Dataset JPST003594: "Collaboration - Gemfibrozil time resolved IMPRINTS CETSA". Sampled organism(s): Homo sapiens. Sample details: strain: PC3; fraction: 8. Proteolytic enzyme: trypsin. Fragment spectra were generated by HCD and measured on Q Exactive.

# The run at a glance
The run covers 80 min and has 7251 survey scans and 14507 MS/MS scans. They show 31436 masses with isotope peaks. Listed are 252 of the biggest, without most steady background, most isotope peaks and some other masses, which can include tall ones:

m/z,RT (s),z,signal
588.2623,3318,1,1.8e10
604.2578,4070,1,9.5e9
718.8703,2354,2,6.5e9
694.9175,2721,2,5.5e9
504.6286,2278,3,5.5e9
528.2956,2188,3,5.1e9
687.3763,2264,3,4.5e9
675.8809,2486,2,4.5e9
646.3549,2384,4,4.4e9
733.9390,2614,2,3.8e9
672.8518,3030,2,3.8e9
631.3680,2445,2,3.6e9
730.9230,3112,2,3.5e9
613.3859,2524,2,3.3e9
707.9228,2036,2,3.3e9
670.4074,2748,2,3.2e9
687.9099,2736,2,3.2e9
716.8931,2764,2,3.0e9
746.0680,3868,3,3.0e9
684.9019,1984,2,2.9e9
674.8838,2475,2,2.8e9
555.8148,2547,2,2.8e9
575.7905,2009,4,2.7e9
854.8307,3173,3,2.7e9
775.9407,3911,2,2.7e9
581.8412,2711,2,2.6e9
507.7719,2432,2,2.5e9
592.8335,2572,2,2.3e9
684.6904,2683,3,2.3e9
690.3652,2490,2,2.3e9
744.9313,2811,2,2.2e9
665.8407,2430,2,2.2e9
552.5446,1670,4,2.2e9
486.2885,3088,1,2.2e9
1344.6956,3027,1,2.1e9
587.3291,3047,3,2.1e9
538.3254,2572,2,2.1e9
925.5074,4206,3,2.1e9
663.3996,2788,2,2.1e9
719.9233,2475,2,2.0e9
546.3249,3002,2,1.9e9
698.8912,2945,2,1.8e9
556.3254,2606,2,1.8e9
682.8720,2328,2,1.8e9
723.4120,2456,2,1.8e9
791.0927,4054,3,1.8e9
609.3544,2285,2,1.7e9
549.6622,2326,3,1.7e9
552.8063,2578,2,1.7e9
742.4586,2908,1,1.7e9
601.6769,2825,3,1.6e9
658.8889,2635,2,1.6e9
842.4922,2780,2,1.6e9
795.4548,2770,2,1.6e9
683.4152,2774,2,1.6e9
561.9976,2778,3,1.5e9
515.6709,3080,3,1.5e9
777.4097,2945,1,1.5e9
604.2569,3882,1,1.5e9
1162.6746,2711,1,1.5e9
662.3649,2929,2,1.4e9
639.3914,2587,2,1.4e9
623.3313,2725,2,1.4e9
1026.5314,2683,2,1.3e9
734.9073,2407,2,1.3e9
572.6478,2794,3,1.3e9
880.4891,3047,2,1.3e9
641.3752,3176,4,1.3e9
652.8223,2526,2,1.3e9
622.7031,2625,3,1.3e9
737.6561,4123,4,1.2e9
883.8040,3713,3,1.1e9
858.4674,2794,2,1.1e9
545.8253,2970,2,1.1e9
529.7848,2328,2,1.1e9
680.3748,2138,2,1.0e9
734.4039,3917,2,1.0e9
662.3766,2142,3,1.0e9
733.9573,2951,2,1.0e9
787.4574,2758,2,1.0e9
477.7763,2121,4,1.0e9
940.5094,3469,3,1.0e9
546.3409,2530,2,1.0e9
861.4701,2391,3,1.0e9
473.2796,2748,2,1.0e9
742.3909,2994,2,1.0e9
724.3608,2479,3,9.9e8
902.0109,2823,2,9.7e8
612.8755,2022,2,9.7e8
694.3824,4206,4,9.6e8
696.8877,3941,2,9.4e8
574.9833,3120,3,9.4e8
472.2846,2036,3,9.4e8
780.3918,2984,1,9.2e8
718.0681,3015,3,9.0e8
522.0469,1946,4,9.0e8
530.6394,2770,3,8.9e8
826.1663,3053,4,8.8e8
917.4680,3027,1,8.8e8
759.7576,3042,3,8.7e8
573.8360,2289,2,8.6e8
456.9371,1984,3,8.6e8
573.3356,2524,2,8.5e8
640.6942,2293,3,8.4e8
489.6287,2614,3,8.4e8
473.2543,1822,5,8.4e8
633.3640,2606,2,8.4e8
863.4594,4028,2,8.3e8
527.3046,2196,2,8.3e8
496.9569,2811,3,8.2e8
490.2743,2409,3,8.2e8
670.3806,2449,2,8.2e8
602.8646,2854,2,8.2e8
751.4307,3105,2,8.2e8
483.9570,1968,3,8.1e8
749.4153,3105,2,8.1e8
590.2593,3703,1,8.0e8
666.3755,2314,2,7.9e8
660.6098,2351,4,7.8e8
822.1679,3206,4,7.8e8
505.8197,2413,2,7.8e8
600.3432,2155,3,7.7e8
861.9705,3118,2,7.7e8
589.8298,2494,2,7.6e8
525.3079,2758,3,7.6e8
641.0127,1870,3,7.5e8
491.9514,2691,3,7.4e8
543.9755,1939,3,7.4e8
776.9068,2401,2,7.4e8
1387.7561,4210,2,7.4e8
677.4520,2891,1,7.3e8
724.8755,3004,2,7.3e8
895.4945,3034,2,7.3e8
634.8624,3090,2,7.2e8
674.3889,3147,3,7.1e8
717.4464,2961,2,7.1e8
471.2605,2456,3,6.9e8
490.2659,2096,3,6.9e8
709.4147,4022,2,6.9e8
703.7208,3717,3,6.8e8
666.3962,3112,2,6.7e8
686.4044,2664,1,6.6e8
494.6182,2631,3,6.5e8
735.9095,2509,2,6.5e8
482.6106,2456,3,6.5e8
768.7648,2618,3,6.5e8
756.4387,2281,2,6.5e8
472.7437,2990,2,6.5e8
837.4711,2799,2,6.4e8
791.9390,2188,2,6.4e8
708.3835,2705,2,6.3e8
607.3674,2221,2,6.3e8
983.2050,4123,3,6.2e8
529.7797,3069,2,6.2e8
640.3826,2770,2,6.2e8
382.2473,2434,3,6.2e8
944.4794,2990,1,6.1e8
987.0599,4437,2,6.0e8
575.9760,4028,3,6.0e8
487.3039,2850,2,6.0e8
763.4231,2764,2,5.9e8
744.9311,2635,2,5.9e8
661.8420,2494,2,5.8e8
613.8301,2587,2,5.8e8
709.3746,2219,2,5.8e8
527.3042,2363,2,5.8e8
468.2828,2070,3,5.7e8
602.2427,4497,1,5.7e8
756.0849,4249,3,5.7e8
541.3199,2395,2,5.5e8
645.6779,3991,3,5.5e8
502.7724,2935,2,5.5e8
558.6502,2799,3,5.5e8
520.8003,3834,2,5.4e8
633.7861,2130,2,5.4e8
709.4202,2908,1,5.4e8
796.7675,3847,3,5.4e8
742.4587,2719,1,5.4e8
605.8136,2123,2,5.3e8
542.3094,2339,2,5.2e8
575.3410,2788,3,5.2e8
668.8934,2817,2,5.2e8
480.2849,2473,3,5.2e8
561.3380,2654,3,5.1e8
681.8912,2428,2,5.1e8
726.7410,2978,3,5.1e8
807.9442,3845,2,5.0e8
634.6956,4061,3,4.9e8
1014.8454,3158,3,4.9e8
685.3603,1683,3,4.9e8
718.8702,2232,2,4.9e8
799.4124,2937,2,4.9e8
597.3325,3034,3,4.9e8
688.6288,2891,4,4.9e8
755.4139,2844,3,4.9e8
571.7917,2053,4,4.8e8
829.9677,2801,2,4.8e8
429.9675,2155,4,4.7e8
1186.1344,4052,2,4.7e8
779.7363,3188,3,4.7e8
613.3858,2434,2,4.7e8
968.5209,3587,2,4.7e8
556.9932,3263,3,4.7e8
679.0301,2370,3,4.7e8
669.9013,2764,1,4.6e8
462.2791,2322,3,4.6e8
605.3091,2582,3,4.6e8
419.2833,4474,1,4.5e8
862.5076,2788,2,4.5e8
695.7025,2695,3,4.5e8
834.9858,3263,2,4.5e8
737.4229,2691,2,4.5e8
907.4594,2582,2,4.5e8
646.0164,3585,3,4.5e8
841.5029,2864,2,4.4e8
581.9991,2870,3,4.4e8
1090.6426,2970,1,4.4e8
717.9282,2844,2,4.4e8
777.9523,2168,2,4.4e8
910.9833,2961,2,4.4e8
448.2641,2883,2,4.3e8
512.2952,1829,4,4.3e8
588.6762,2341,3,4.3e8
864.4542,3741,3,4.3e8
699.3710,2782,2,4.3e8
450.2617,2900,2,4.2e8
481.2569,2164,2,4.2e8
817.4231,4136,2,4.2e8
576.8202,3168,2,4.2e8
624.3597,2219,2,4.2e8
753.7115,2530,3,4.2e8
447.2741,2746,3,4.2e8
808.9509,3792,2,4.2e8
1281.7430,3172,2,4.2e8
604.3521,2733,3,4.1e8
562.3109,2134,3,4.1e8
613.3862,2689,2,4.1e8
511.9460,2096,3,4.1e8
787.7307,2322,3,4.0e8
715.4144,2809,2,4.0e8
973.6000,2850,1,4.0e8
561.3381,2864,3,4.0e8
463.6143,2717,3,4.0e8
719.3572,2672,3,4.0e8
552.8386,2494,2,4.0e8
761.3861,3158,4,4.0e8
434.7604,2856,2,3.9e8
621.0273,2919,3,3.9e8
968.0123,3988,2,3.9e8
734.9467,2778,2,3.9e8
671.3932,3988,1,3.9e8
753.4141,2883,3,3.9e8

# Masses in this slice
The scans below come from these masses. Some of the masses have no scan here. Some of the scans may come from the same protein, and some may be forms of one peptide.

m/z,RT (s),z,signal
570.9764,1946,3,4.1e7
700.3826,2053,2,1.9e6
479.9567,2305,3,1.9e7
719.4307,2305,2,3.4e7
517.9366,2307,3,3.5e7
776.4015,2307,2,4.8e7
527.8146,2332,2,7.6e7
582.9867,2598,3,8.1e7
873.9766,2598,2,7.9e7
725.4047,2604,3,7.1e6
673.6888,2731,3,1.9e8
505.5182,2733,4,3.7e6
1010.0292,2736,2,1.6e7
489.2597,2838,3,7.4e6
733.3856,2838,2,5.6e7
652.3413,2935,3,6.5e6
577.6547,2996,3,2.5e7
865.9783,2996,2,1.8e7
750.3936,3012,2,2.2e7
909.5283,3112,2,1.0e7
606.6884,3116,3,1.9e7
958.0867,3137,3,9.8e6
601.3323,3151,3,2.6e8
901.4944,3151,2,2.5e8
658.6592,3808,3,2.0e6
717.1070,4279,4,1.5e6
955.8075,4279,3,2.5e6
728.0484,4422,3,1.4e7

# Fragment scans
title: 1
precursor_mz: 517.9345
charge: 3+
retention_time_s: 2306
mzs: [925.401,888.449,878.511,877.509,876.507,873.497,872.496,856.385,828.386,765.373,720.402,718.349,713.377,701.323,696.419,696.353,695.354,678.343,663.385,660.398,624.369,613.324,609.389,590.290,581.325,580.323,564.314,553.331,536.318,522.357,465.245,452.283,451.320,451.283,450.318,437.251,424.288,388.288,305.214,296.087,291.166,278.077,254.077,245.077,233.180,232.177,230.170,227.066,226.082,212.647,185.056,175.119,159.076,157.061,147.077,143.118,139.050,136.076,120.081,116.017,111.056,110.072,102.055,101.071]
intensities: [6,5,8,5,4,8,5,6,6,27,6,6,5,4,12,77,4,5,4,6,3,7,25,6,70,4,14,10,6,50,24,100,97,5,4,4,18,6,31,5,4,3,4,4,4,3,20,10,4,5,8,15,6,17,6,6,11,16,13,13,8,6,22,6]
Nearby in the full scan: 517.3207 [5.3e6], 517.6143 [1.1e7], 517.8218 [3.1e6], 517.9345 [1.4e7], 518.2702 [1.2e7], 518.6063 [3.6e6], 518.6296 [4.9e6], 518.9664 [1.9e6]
Candidate sequences:
1. (tmtpro)-FEDC(cam)SSAK(tmtpro), probability 0.90
From: ATP-dependent RNA helicase DHX15 (DHX15, O43143)
Fragment annotation:
102.055: E immonium
120.081: F immonium
159.076: internal-SA
227.066: internal-ED-H2O
245.077: internal-ED
305.214: whole tag
424.288: a1
451.320: y1
452.283: b1
522.357: y2
553.331: a2
581.325: b2
609.389: y3
678.343: b3-H2O
696.353: b3
696.419: y4
828.386: a4
856.385: b4
925.401: b5-H2O

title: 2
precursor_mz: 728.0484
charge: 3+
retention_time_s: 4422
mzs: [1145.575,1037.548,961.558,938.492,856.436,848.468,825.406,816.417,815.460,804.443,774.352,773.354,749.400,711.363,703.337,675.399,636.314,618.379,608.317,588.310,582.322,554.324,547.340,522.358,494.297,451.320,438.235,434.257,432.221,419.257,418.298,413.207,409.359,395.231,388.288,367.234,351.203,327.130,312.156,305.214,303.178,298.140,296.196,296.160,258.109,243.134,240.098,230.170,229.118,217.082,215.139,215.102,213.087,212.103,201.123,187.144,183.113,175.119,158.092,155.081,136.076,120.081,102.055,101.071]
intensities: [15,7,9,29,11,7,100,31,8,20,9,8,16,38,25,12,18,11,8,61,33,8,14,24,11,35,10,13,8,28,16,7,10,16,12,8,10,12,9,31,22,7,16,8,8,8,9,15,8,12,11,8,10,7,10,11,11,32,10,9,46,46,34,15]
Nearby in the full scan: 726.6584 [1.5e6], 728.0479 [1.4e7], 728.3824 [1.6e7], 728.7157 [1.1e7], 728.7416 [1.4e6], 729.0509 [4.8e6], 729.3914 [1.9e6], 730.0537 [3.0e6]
Candidate sequences:
1. (tmtpro)-NYENLVDTLLDGVEQR, probability 0.99
From: Proteasome activator complex subunit 4 (PSME4, Q14997)
Fragment annotation:
101.071: Q immonium
102.055: E immonium
136.076: Y immonium
158.092: y1-NH3
175.119: y1
187.144: internal-TL-CO
201.123: internal-LD-CO
215.102: internal-VD
215.139: internal-TL
217.082: internal-DT
229.118: internal-LD
240.098: internal-EQ-H2O
258.109: internal-EQ
303.178: y2
305.214: whole tag
419.257: b1
432.221: y3
554.324: a2
582.322: b2
588.310: y5
703.337: y6
711.363: b3
816.417: y7
825.406: b4
938.492: b5
1145.575: y10

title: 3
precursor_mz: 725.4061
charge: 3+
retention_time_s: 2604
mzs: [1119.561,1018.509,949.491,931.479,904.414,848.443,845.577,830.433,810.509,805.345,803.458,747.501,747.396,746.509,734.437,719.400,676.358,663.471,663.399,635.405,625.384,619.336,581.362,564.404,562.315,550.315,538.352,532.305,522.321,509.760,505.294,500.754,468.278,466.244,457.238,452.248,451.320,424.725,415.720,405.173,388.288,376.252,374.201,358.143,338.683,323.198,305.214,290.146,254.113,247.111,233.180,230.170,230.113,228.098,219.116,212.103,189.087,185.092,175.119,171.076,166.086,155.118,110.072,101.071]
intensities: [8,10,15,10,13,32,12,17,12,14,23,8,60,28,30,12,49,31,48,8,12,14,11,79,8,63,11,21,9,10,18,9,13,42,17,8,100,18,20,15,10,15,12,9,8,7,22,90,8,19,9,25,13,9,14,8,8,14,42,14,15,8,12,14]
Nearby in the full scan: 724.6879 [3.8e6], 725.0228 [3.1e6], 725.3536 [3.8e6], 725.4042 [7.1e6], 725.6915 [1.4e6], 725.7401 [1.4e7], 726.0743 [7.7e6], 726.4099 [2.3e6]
Candidate sequences:
1. (tmtpro)-AEGGGATTSTQVM(ox)VIK(tmtpro), probability 0.99
From: Methyl-CpG-binding protein 2 (MECP2, P51608)
Fragment annotation:
101.071: Q immonium
212.103: internal-GAT-H2O
230.113: internal-GAT
305.214: whole tag
376.252: b1
451.320: y1
505.294: b2
562.315: b3
564.404: y2
619.336: b4
663.471: y3
676.358: b5
719.400: parent-H2O^3+
746.509: y4-CH4SO
747.396: b6
810.509: y4
830.433: b7-H2O
845.577: y5-CH4SO
848.443: b7
931.479: b8-H2O
949.491: b8
1018.509: b9-H2O
1119.561: b10-H2O

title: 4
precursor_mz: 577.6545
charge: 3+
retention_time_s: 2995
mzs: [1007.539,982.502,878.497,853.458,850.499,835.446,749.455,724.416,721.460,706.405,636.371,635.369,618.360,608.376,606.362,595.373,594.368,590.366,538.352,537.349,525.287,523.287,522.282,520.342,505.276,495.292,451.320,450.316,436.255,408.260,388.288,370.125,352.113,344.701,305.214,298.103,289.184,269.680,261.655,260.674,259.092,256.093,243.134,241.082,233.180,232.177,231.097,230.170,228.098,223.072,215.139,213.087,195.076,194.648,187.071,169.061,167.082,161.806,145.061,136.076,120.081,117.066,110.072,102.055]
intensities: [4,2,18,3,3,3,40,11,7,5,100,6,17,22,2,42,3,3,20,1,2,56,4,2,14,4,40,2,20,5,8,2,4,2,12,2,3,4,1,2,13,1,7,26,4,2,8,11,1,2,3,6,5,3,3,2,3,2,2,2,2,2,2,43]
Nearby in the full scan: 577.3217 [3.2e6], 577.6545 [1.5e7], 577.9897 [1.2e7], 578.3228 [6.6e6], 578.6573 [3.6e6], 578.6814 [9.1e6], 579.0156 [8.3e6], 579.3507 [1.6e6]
Candidate sequences:
1. (tmtpro)-MSLIEEEGSK(tmtpro), probability 0.99
From: Glycogen phosphorylase, liver form (PYGL, P06737)
Fragment annotation:
102.055: E immonium
117.066: internal-GS-CO
145.061: internal-GS
169.061: internal-EG-H2O
187.071: internal-EG
215.139: internal-IE-CO
231.097: internal-EE-CO
241.082: internal-EE-H2O
243.134: internal-IE
259.092: internal-EE
260.674: y2-H2O^2+
269.680: y2^2+
289.184: y3-H2O^2+
305.214: whole tag
408.260: a1
436.255: b1
451.320: y1
495.292: a2
505.276: b2-H2O
520.342: y2-H2O
523.287: b2
538.352: y2
595.373: y3
608.376: a3
618.360: b3-H2O
636.371: b3
706.405: y4-H2O
721.460: a4
724.416: y4
749.455: b4
835.446: y5-H2O
850.499: a5
853.458: y5
878.497: b5
982.502: y6
1007.539: b6

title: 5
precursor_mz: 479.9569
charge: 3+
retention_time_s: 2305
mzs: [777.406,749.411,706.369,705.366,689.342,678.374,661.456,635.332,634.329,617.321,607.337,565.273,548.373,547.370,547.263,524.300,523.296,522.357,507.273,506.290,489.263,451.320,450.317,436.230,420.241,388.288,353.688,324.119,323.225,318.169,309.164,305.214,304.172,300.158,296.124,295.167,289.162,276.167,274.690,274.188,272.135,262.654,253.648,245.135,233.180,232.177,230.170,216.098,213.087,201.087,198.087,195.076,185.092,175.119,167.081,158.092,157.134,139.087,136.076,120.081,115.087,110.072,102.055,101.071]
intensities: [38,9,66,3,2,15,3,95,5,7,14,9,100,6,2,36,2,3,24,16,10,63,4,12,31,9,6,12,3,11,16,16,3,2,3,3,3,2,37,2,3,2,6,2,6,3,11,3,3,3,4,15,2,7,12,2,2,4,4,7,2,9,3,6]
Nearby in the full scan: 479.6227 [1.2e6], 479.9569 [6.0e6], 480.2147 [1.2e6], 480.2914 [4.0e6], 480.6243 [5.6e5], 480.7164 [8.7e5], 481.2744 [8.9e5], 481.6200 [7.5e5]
Candidate sequences:
1. (tmtpro)-DSQAALPK(tmtpro), probability 0.99
From: Drebrin (DBN1, Q16643)
Fragment annotation:
101.071: Q immonium
198.087: internal-SQ-H2O
216.098: internal-SQ
274.690: y2^2+
305.214: whole tag
420.241: b1
451.320: y1
489.263: b2-H2O
507.273: b2
548.373: y2
607.337: a3
617.321: b3-H2O
635.332: b3
661.456: y3
678.374: a4
689.342: b4-NH3
706.369: b4
749.411: a5
777.406: b5

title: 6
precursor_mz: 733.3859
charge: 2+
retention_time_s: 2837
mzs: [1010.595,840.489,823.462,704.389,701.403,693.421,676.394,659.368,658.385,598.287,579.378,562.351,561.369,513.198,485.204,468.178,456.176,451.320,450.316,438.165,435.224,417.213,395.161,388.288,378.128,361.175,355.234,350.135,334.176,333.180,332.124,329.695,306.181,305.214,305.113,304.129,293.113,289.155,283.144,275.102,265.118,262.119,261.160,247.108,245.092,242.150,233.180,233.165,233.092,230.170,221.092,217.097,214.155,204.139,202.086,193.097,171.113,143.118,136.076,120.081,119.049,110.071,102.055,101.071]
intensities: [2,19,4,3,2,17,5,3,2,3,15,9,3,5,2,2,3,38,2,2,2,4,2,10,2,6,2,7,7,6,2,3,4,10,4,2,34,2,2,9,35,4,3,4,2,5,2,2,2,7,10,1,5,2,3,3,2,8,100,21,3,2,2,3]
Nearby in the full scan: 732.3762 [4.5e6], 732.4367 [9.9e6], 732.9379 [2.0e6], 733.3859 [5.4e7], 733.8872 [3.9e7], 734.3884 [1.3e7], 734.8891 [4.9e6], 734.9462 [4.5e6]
Candidate sequences:
1. YEYGIFNQK(tmtpro), probability 0.99
From: Glycogen phosphorylase, liver form (PYGL, P06737)
Fragment annotation:
101.071: Q immonium
102.055: E immonium
120.081: F immonium
136.076: Y immonium
143.118: internal-GI-CO
171.113: internal-GI
193.097: internal-YG-CO
221.092: internal-YG
233.165: internal-IF-CO
261.160: internal-IF
262.119: internal-FN
265.118: a2
275.102: b2-H2O
293.113: b2
305.214: whole tag
332.124: internal-EYG-H2O
334.176: internal-YGI
350.135: internal-EYG
438.165: b3-H2O
451.320: y1
456.176: b3
485.204: a4
513.198: b4
561.369: y2-H2O
562.351: y2-NH3
579.378: y2
676.394: y3-NH3
693.421: y3
823.462: y4-NH3
840.489: y4
1010.595: y6

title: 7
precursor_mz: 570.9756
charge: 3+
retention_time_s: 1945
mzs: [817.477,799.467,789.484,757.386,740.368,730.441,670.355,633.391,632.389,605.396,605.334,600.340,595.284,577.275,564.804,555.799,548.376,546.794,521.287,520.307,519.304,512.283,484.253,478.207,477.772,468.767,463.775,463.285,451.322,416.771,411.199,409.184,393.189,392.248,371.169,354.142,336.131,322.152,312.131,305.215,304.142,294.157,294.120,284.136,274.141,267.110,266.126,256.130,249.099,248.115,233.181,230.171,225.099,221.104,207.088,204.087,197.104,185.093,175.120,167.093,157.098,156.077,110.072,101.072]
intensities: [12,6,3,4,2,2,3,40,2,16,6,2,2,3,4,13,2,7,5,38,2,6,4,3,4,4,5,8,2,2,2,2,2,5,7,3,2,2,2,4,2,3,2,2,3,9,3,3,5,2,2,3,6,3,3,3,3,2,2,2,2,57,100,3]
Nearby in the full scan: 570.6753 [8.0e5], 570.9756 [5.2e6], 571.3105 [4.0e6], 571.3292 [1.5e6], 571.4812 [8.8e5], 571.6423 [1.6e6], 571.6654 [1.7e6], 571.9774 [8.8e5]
Candidate sequences:
1. (tmtpro)-SAGLPSHSSVISQH, probability 0.99
From: Alpha-ketoglutarate dehydrogenase component 4 (KGD4, P82909)
Fragment annotation:
101.072: Q immonium
110.072: H immonium
156.077: y1
157.098: internal-PS-CO
185.093: internal-PS
197.104: internal-SH-CO
207.088: internal-SH-H2O
225.099: internal-SH
256.130: internal-SSV-H2O
266.126: y2-H2O
267.110: y2-NH3
274.141: internal-SSV
284.136: y2
294.120: internal-SHS-H2O
304.142: internal-PSH-H2O
305.215: whole tag
312.131: internal-SHS
322.152: internal-PSH
354.142: y3-NH3
371.169: y3
392.248: b1
409.184: internal-PSHS
411.199: internal-HSSV
463.285: b2
468.767: b7-H2O^2+
477.772: b7^2+
484.253: y4
512.283: b8-H2O^2+
520.307: b3
521.287: b8^2+
555.799: b9-H2O^2+
564.804: b9^2+
595.284: internal-PSHSSV
605.334: b10-H2O^2+
605.396: a4
633.391: b4
670.355: y6
730.441: b5
757.386: y7
789.484: a6
799.467: b6-H2O
817.477: b6

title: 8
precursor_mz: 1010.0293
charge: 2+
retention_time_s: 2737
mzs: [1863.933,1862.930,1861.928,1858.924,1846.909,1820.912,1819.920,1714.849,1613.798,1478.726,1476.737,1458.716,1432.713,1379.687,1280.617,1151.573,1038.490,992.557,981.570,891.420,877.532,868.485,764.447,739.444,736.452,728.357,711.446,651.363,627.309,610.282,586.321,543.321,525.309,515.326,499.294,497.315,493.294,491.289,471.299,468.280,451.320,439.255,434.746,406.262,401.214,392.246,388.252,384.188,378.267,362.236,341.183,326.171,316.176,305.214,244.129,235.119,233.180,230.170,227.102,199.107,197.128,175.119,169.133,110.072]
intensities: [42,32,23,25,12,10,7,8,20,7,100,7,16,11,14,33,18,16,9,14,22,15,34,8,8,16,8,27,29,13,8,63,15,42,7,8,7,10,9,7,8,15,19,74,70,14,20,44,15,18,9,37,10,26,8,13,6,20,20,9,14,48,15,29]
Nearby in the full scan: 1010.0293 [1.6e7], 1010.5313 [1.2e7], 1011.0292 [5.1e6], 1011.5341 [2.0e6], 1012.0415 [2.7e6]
Candidate sequences:
1. (tmtpro)-THPVEIFYTPEPER, probability 0.99
From: ATP-dependent RNA helicase DHX15 (DHX15, O43143)
Fragment annotation:
110.072: H immonium
169.133: internal-PV-CO
175.119: y1
197.128: internal-PV
199.107: internal-TP
227.102: internal-PE
235.119: internal-HP
305.214: whole tag
326.171: internal-PVE
378.267: a1
384.188: y3-NH3
401.214: y3
406.262: b1
439.255: internal-PVEI
515.326: a2
525.309: b2-H2O
543.321: b2
586.321: internal-PVEIF
610.282: y5-NH3
627.309: y5
711.446: a4
728.357: y6
739.444: b4
868.485: b5
891.420: y7
981.570: b6
1038.490: y8
1151.573: y9
1280.617: y10
1379.687: y11
1458.716: y12-H2O
1476.737: y12
1613.798: y13

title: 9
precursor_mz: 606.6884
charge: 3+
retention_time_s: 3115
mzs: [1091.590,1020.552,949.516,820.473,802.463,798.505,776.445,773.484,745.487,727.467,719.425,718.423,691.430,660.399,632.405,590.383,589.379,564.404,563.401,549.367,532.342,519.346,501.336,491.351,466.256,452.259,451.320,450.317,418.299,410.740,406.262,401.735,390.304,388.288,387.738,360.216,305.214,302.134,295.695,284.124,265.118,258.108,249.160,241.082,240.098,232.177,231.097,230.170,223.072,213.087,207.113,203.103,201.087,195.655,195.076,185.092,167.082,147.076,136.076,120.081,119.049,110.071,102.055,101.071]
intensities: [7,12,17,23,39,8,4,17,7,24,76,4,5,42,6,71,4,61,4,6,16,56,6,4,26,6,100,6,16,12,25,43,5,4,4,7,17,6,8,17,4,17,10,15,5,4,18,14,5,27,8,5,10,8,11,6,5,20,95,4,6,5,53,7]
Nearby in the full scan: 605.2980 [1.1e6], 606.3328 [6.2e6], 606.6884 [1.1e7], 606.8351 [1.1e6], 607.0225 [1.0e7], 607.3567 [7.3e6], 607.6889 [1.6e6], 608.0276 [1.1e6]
Candidate sequences:
1. (tmtpro)-TIAETEAAYLK(tmtpro), probability 0.99
From: Microtubule nucleation factor SSNA1 (SSNA1, O43805)
Fragment annotation:
102.055: E immonium
136.076: Y immonium
201.087: internal-AE
203.103: internal-ET-CO
213.087: internal-ET-H2O
231.097: internal-ET
284.124: internal-AET-H2O
302.134: internal-AET
305.214: whole tag
406.262: b1
451.320: y1
491.351: a2
501.336: b2-H2O
519.346: b2
564.404: y2
590.383: b3
691.430: a4
719.425: b4
727.467: y3
798.505: y4
802.463: b5-H2O
820.473: b5
949.516: b6
1020.552: b7
1091.590: b8

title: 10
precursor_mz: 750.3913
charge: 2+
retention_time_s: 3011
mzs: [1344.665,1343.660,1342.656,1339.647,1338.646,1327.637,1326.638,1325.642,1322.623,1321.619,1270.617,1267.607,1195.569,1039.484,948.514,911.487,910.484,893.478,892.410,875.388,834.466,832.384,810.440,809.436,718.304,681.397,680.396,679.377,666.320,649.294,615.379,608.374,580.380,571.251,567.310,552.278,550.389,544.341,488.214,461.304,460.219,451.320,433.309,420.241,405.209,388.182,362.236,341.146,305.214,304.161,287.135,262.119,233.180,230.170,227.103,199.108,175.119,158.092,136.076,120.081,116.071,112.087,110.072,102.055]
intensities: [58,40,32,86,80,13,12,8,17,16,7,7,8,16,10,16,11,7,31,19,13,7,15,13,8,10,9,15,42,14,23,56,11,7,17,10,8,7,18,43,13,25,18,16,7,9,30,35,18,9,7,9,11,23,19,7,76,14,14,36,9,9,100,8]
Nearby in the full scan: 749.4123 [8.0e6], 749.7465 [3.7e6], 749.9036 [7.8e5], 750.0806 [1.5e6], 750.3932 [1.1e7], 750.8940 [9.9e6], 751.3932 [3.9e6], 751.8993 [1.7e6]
Candidate sequences:
1. (tmtpro)-GVFPENFTER, probability 0.99
From: Myc box-dependent-interacting protein 1 (BIN1, O00499)
Fragment annotation:
102.055: E immonium
112.087: R-NH3 immonium
120.081: F immonium
158.092: y1-NH3
175.119: y1
287.135: y2-NH3
304.161: y2
305.214: whole tag
341.146: internal-PEN
362.236: b1
388.182: y3-NH3
405.209: y3
433.309: a2
461.304: b2
488.214: internal-FPEN
552.278: y4
580.380: a3
608.374: b3
649.294: y5-NH3
666.320: y5
718.304: internal-PENFTE
834.466: b5
875.388: y7-NH3
892.410: y7
948.514: b6
1039.484: y8

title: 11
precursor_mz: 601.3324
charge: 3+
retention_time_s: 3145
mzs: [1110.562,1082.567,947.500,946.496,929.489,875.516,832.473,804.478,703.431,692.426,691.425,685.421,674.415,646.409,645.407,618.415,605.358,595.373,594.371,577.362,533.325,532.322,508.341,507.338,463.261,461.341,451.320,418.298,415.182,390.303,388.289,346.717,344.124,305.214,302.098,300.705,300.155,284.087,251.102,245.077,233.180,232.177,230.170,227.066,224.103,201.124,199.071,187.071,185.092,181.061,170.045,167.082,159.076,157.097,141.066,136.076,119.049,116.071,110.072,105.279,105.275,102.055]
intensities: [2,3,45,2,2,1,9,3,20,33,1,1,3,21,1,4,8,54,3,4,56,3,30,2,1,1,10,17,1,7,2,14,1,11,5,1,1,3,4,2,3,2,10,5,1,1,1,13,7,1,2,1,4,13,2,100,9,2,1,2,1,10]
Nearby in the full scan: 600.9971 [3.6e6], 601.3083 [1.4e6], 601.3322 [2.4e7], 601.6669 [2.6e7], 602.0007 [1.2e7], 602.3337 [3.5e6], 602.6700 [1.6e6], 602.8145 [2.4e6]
Candidate sequences:
1. (tmtpro)-LDLGEDYPSGK(tmtpro), probability 0.99
From: ATP-dependent RNA helicase DHX15 (DHX15, O43143)
Fragment annotation:
102.055: E immonium
136.076: Y immonium
157.097: internal-PS-CO
159.076: internal-GE-CO
167.082: internal-PS-H2O
185.092: internal-PS
187.071: internal-GE
227.066: internal-ED-H2O
245.077: internal-ED
284.087: internal-GED-H2O
300.155: internal-LGE
302.098: internal-GED
305.214: whole tag
346.717: y4^2+
390.303: a1
415.182: internal-DLGE
418.298: b1
451.320: y1
508.341: y2
533.325: b2
577.362: y3-H2O
595.373: y3
618.415: a3
646.409: b3
674.415: y4-H2O
685.421: b4-H2O
692.426: y4
703.431: b4
804.478: a5
832.473: b5
929.489: b6-H2O
947.500: b6
1082.567: a7
1110.562: b7

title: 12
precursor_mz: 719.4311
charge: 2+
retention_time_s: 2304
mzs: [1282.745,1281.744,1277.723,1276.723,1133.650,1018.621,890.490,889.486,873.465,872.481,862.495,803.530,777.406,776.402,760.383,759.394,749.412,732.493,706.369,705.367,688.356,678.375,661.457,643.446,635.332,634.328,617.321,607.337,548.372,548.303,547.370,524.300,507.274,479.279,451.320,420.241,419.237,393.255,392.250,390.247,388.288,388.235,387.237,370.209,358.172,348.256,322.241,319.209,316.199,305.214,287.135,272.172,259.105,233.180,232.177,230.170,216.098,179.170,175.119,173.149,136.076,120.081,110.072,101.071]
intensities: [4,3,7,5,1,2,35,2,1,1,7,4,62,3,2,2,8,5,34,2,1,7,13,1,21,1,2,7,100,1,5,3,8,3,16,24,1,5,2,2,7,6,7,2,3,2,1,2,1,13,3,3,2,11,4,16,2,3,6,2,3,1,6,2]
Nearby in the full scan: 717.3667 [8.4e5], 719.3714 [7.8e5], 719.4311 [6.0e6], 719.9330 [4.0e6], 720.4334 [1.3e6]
Same neutral mass as scan 5, in a different charge state and at about the same time. Recurring here: scan 5's b1, b2, b3, b4, b5, y1, y2 and y3.
Candidate sequences:
1. (tmtpro)-DSQAALPK(tmtpro), probability 0.99
From: Drebrin (DBN1, Q16643)
Fragment annotation:
101.071: Q immonium
216.098: internal-SQ
287.135: internal-SQA
305.214: whole tag
358.172: internal-SQAA
392.250: a1
420.241: b1
451.320: y1
479.279: a2
507.274: b2
548.372: y2
607.337: a3
617.321: b3-H2O
635.332: b3
643.446: y3-H2O
661.457: y3
678.375: a4
688.356: b4-H2O
706.369: b4
732.493: y4
749.412: a5
759.394: b5-H2O
760.383: b5-NH3
777.406: b5
803.530: y5
862.495: a6
872.481: b6-H2O
873.465: b6-NH3
890.490: b6
1018.621: y7

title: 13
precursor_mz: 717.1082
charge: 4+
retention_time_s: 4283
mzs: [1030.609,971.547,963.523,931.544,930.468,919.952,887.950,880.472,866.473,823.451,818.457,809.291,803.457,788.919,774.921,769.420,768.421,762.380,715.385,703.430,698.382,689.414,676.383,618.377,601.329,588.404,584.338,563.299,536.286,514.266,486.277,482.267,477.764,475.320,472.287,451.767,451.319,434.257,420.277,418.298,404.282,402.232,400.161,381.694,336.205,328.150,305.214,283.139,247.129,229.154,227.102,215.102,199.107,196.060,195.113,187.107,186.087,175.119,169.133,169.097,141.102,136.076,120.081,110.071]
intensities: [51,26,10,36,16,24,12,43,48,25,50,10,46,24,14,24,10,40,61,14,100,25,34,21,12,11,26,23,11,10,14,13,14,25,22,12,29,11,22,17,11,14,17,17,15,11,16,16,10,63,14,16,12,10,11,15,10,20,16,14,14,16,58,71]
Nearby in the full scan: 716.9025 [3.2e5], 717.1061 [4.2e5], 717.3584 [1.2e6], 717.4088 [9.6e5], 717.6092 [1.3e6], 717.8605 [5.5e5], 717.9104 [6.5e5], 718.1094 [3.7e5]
Candidate sequences:
1. (tmtpro)-LGIDDLVHFDFM(ox)DPPAPETLM(ox)R, probability 0.99
From: ATP-dependent RNA helicase DHX15 (DHX15, O43143)
Fragment annotation:
110.071: H immonium
120.081: F immonium
175.119: y1
305.214: whole tag
328.150: internal-PET
381.694: y6^2+
400.161: internal-HFD
418.298: b1
472.287: y4-CH4SO
475.320: b2
482.267: y9-CH4SO^2+
514.266: y9^2+
536.286: y4
584.338: b8^2+
588.404: b3
601.329: y5-CH4SO
698.382: y6-CH4SO
703.430: b4
715.385: b10^2+
762.380: y6
769.420: y7-CH4SO
788.919: b11^2+
818.457: b5
866.473: y8-CH4SO
919.952: b13^2+
930.468: y8
931.544: b6
963.523: y9-CH4SO
1030.609: b7

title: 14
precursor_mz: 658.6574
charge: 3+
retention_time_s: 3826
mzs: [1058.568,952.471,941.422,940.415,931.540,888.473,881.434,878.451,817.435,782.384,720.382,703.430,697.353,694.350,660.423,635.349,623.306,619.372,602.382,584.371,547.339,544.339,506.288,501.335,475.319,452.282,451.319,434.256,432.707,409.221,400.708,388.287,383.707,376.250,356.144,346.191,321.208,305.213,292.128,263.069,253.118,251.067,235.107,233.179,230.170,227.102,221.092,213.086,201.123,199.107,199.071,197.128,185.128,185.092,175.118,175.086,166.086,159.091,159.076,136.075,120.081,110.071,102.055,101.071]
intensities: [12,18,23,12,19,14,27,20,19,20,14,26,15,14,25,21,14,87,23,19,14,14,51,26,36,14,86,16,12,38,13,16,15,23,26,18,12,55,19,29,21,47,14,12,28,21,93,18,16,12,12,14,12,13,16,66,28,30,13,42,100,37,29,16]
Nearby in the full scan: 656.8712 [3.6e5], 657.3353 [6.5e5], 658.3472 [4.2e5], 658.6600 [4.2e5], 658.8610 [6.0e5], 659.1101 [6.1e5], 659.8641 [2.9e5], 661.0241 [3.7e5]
Candidate sequences: no reliable match

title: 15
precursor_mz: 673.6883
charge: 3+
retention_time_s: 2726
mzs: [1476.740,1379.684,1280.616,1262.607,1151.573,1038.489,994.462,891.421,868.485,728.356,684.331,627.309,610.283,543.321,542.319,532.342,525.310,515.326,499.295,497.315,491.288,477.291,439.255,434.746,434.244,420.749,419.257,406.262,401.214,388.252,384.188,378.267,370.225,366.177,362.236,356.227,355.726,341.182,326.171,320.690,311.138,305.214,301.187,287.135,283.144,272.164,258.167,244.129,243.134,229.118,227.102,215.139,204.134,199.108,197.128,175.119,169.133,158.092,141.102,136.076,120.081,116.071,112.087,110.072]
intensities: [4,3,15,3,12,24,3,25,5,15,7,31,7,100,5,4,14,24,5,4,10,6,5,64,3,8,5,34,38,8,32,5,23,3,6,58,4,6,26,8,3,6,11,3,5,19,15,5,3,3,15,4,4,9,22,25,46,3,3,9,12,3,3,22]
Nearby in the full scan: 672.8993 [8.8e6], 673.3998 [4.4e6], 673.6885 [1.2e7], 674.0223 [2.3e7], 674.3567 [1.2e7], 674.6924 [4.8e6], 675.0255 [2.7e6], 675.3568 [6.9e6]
The same neutral mass as scan 8, in a different charge state and at about the same time. The peaks in common include scan 8's y5, y6, y7, y8, y9, y10, y11 and y12.
Candidate sequences:
1. (tmtpro)-THPVEIFYTPEPER, probability 0.99
From: ATP-dependent RNA helicase DHX15 (DHX15, O43143)
Fragment annotation:
110.072: H immonium
112.087: R-NH3 immonium
120.081: F immonium
136.076: Y immonium
158.092: y1-NH3
169.133: internal-PV-CO
175.119: y1
197.128: internal-PV
199.108: internal-TP
215.139: internal-EI-CO
227.102: internal-PE
229.118: internal-VE
243.134: internal-EI
272.164: b2^2+
283.144: internal-FY-CO
287.135: y2-NH3
305.214: whole tag
311.138: internal-FY
320.690: b3^2+
326.171: internal-PVE
370.225: b4^2+
378.267: a1
384.188: y3-NH3
401.214: y3
406.262: b1
434.746: b5^2+
439.255: internal-PVEI
491.288: b6^2+
515.326: a2
525.310: b2-H2O
543.321: b2
610.283: y5-NH3
627.309: y5
728.356: y6
868.485: b5
891.421: y7
1038.489: y8
1151.573: y9
1262.607: y10-H2O
1280.616: y10
1379.684: y11
1476.740: y12

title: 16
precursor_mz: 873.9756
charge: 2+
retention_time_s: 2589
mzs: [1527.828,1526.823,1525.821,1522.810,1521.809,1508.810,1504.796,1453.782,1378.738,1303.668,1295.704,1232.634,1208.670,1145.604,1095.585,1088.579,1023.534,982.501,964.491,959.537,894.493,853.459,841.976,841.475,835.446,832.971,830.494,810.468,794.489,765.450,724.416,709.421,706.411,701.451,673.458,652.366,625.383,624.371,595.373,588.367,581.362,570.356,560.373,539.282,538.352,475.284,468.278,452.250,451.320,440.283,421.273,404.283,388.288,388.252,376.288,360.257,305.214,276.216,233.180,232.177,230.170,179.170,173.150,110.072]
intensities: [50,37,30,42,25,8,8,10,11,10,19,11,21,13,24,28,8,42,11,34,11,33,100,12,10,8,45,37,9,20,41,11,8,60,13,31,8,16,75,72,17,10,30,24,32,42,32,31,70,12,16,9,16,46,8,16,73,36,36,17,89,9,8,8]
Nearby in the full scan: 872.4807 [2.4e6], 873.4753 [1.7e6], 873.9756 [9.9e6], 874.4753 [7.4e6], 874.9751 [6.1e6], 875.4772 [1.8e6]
Compared with scan 4, this peptide measures about 15.99 Da heavier. Shared peaks include that scan's y1, y2, y3, y4, y5 and y6. Moved by the same mass: that scan's b1 to 452.250, b2 to 539.282, b3 to 652.366, b4 to 765.450, b5 to 894.493.
Candidate sequences:
1. (tmtpro)-M(ox)SLIEEEGSK(tmtpro), probability 0.99
From: Glycogen phosphorylase, liver form (PYGL, P06737)
Fragment annotation:
305.214: whole tag
451.320: y1
452.250: b1
475.284: b2-CH4SO
538.352: y2
539.282: b2
588.367: b3-CH4SO
595.373: y3
624.371: a3
652.366: b3
701.451: b4-CH4SO
706.411: y4-H2O
724.416: y4
765.450: b4
830.494: b5-CH4SO
835.446: y5-H2O
841.976: parent-CH4SO^2+
853.459: y5
894.493: b5
959.537: b6-CH4SO
964.491: y6-H2O
982.501: y6
1023.534: b6
1088.579: b7-CH4SO
1095.585: y7
1145.604: b8-CH4SO
1208.670: y8
1232.634: b9-CH4SO
1295.704: y9

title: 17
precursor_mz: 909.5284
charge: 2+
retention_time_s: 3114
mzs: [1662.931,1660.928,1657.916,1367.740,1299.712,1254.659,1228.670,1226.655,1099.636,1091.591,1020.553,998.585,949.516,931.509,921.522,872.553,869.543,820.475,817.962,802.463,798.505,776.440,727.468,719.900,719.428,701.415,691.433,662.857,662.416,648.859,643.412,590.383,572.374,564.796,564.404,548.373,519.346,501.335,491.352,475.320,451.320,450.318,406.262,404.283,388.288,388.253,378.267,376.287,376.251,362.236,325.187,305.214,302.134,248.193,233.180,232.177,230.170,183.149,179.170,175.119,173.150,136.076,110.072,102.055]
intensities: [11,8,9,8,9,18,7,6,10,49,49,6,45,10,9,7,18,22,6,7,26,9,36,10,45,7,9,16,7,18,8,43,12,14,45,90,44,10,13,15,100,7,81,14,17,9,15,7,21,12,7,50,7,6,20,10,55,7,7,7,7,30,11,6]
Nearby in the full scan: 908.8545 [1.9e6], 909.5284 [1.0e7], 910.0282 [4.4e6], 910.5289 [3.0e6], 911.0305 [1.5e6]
Same neutral mass as scan 9, in a different charge state and at about the same time. Shared peaks include scan 9's b5, b6, b7, b8, y1, y2, y3 and y4.
Candidate sequences:
1. (tmtpro)-TIAETEAAYLK(tmtpro), probability 0.99
From: Microtubule nucleation factor SSNA1 (SSNA1, O43805)
Fragment annotation:
102.055: E immonium
136.076: Y immonium
302.134: internal-AET
305.214: whole tag
378.267: a1
406.262: b1
451.320: y1
491.352: a2
501.335: b2-H2O
519.346: b2
564.404: y2
572.374: b3-H2O
590.383: b3
691.433: a4
701.415: b4-H2O
719.428: b4
727.468: y3
798.505: y4
802.463: b5-H2O
820.475: b5
869.543: y5
921.522: a6
931.509: b6-H2O
949.516: b6
998.585: y6
1020.553: b7
1091.591: b8
1099.636: y7
1226.655: a9
1228.670: y8
1254.659: b9
1299.712: y9
1367.740: b10

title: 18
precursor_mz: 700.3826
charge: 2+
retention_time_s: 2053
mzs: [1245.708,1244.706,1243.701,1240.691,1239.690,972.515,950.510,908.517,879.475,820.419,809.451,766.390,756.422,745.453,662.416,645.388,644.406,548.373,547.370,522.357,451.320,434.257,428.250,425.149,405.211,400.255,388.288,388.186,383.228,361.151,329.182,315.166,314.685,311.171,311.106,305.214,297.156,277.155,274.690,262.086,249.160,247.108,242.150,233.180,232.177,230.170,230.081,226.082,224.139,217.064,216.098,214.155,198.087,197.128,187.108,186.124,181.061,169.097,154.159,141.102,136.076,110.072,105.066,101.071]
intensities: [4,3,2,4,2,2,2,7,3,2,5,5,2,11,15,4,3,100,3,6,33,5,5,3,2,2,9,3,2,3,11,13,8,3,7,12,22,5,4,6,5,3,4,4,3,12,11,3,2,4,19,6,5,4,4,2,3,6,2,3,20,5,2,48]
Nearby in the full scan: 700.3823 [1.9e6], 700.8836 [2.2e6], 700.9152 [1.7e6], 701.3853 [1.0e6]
Candidate sequences:
1. VSQLYM(ox)NPK(tmtpro), probability 0.99
From: Glycogen phosphorylase, liver form (PYGL, P06737)
Fragment annotation:
101.071: Q immonium
136.076: Y immonium
169.097: b2-H2O
187.108: b2
198.087: internal-SQ-H2O
214.155: internal-QL-CO
216.098: internal-SQ
242.150: internal-QL
249.160: internal-LY-CO
262.086: internal-M(ox)N
277.155: internal-LY
297.156: b3-H2O
305.214: whole tag
311.106: internal-YM(ox)
311.171: internal-SQL-H2O
315.166: b3
329.182: internal-SQL
400.255: a4
405.211: internal-QLY
425.149: internal-YM(ox)N
428.250: b4
451.320: y1
548.373: y2
644.406: y3-H2O
645.388: y3-NH3
662.416: y3
745.453: y4-CH4SO
809.451: y4
908.517: y5-CH4SO
972.515: y5

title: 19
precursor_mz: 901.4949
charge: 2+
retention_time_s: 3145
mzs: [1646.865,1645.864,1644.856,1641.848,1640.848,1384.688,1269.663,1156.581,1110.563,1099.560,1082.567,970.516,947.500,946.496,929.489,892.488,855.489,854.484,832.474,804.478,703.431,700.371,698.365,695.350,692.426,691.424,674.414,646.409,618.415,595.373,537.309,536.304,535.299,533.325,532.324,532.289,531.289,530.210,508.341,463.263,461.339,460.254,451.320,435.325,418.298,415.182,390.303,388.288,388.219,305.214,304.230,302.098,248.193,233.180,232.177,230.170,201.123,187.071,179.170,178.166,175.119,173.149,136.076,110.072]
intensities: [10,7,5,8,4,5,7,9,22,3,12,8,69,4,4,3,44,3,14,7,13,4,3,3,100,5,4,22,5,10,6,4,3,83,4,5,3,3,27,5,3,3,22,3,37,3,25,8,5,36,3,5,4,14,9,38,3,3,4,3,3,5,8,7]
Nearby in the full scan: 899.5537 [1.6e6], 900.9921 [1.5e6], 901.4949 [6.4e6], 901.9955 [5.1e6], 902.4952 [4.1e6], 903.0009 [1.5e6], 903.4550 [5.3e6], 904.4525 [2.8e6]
Same neutral mass as scan 11, in a different charge state and at about the same time. The peaks in common include scan 11's b4, b5, b6, b7, y1, y2, y3 and y4.
Candidate sequences:
1. (tmtpro)-LDLGEDYPSGK(tmtpro), probability 0.99
From: ATP-dependent RNA helicase DHX15 (DHX15, O43143)
Fragment annotation:
136.076: Y immonium
187.071: internal-GE
302.098: internal-GED
305.214: whole tag
390.303: a1
415.182: internal-DLGE
418.298: b1
451.320: y1
508.341: y2
533.325: b2
595.373: y3
618.415: a3
646.409: b3
674.414: y4-H2O
692.426: y4
703.431: b4
804.478: a5
832.474: b5
855.489: y5
892.488: parent-H2O^2+
929.489: b6-H2O
947.500: b6
970.516: y6
1082.567: a7
1099.560: y7
1110.563: b7
1156.581: y8
1269.663: y9
1384.688: y10

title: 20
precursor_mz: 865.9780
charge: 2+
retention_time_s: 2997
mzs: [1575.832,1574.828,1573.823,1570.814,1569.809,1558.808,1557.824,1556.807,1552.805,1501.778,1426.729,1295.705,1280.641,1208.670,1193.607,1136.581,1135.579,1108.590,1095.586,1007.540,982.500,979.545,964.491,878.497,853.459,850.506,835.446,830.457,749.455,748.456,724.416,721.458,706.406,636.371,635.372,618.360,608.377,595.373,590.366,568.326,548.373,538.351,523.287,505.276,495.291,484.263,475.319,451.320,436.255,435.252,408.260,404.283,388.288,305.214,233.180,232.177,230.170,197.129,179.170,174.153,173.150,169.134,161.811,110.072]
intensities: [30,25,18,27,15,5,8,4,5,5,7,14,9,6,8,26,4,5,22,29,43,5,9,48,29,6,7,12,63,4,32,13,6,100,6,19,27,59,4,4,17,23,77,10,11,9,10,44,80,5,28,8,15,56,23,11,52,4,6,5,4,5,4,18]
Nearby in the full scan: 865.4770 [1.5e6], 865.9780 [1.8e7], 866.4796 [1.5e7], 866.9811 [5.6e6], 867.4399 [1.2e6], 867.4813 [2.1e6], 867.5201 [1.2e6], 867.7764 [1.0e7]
Same neutral mass as scan 4, in a different charge state and at about the same time. The peaks in common include that scan's b5, b6, y1, y2, y3, y4, y5 and y6.
Candidate sequences:
1. (tmtpro)-MSLIEEEGSK(tmtpro), probability 0.99
From: Glycogen phosphorylase, liver form (PYGL, P06737)
Fragment annotation:
305.214: whole tag
408.260: a1
436.255: b1
451.320: y1
495.291: a2
505.276: b2-H2O
523.287: b2
538.351: y2
595.373: y3
608.377: a3
618.360: b3-H2O
636.371: b3
706.406: y4-H2O
721.458: a4
724.416: y4
749.455: b4
835.446: y5-H2O
850.506: a5
853.459: y5
878.497: b5
964.491: y6-H2O
979.545: a6
982.500: y6
1007.540: b6
1095.586: y7
1108.590: a7
1136.581: b7
1193.607: b8
1208.670: y8
1280.641: b9
1295.705: y9

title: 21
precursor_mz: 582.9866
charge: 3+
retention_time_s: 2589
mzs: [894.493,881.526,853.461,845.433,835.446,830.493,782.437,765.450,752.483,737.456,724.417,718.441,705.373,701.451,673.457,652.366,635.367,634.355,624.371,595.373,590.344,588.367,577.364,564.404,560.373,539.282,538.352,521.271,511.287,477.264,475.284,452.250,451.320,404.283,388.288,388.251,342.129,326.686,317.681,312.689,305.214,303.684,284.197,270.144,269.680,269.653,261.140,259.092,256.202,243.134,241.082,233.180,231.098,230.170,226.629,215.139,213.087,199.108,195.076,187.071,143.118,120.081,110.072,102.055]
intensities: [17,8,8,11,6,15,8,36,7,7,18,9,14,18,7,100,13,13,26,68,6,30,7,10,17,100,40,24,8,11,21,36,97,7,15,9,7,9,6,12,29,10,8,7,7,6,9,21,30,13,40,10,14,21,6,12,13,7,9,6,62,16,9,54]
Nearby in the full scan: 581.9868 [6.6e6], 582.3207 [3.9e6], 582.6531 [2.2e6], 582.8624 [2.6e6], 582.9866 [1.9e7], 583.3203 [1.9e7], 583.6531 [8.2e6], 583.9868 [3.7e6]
The same neutral mass as scan 16, at another charge and at about the same time. The peaks in common include scan 16's b3, b4, b5, y1, y2, y3, y4 and y5.
Candidate sequences:
1. (tmtpro)-M(ox)SLIEEEGSK(tmtpro), probability 0.99
From: Glycogen phosphorylase, liver form (PYGL, P06737)
Fragment annotation:
102.055: E immonium
187.071: internal-EG
215.139: internal-IE-CO
231.098: internal-EE-CO
241.082: internal-EE-H2O
243.134: internal-IE
259.092: internal-EE
269.680: y2^2+
305.214: whole tag
451.320: y1
452.250: b1
475.284: b2-CH4SO
511.287: a2
521.271: b2-H2O
538.352: y2
539.282: b2
577.364: y3-H2O
588.367: b3-CH4SO
595.373: y3
624.371: a3
634.355: b3-H2O
652.366: b3
701.451: b4-CH4SO
724.417: y4
737.456: a4
765.450: b4
830.493: b5-CH4SO
835.446: y5-H2O
853.461: y5
894.493: b5

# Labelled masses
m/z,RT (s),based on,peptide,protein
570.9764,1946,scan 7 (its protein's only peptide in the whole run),(tmtpro)-SAGLPSHSSVISQH,KGD4 (rests on one peptide)
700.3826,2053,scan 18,VSQLYM(ox)NPK(tmtpro),PYGL
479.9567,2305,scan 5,(tmtpro)-DSQAALPK(tmtpro),DBN1
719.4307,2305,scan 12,(tmtpro)-DSQAALPK(tmtpro),DBN1
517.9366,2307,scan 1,(tmtpro)-FEDC(cam)SSAK(tmtpro),DHX15
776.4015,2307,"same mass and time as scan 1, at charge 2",(tmtpro)-FEDC(cam)SSAK(tmtpro),DHX15
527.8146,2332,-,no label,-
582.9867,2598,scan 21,(tmtpro)-M(ox)SLIEEEGSK(tmtpro),PYGL
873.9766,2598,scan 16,(tmtpro)-M(ox)SLIEEEGSK(tmtpro),PYGL
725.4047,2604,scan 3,(tmtpro)-AEGGGATTSTQVM(ox)VIK(tmtpro),MECP2
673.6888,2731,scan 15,(tmtpro)-THPVEIFYTPEPER,DHX15
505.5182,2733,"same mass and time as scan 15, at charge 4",(tmtpro)-THPVEIFYTPEPER,DHX15
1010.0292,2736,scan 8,(tmtpro)-THPVEIFYTPEPER,DHX15
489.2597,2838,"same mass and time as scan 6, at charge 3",YEYGIFNQK(tmtpro),PYGL
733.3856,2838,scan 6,YEYGIFNQK(tmtpro),PYGL
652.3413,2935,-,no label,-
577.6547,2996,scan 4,(tmtpro)-MSLIEEEGSK(tmtpro),PYGL
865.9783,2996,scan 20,(tmtpro)-MSLIEEEGSK(tmtpro),PYGL
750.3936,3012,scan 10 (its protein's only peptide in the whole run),(tmtpro)-GVFPENFTER,BIN1 (rests on one peptide)
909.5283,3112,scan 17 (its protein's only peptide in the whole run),(tmtpro)-TIAETEAAYLK(tmtpro),SSNA1 (rests on one peptide)
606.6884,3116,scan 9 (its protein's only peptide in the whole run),(tmtpro)-TIAETEAAYLK(tmtpro),SSNA1 (rests on one peptide)
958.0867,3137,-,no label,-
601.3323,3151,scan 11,(tmtpro)-LDLGEDYPSGK(tmtpro),DHX15
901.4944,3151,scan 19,(tmtpro)-LDLGEDYPSGK(tmtpro),DHX15
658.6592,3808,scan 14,no label,-
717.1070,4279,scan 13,(tmtpro)-LGIDDLVHFDFM(ox)DPPAPETLM(ox)R,DHX15
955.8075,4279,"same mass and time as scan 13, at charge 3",(tmtpro)-LGIDDLVHFDFM(ox)DPPAPETLM(ox)R,DHX15
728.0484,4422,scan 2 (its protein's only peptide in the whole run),(tmtpro)-NYENLVDTLLDGVEQR,PSME4 (rests on one peptide)

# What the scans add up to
- Scans 1, 8, 11, 13, 15 and 19: 4 peptides of ATP-dependent RNA helicase DHX15 (DHX15, O43143). These scans cover residues 7-17, 223-230, 316-329 and 517-538 of its 795 residues.
- Scans 4, 6, 16, 18, 20 and 21: 3 peptides of Glycogen phosphorylase, liver form (PYGL, P06737). These scans cover residues 162-170, 429-438 and 788-796 of its 847 residues.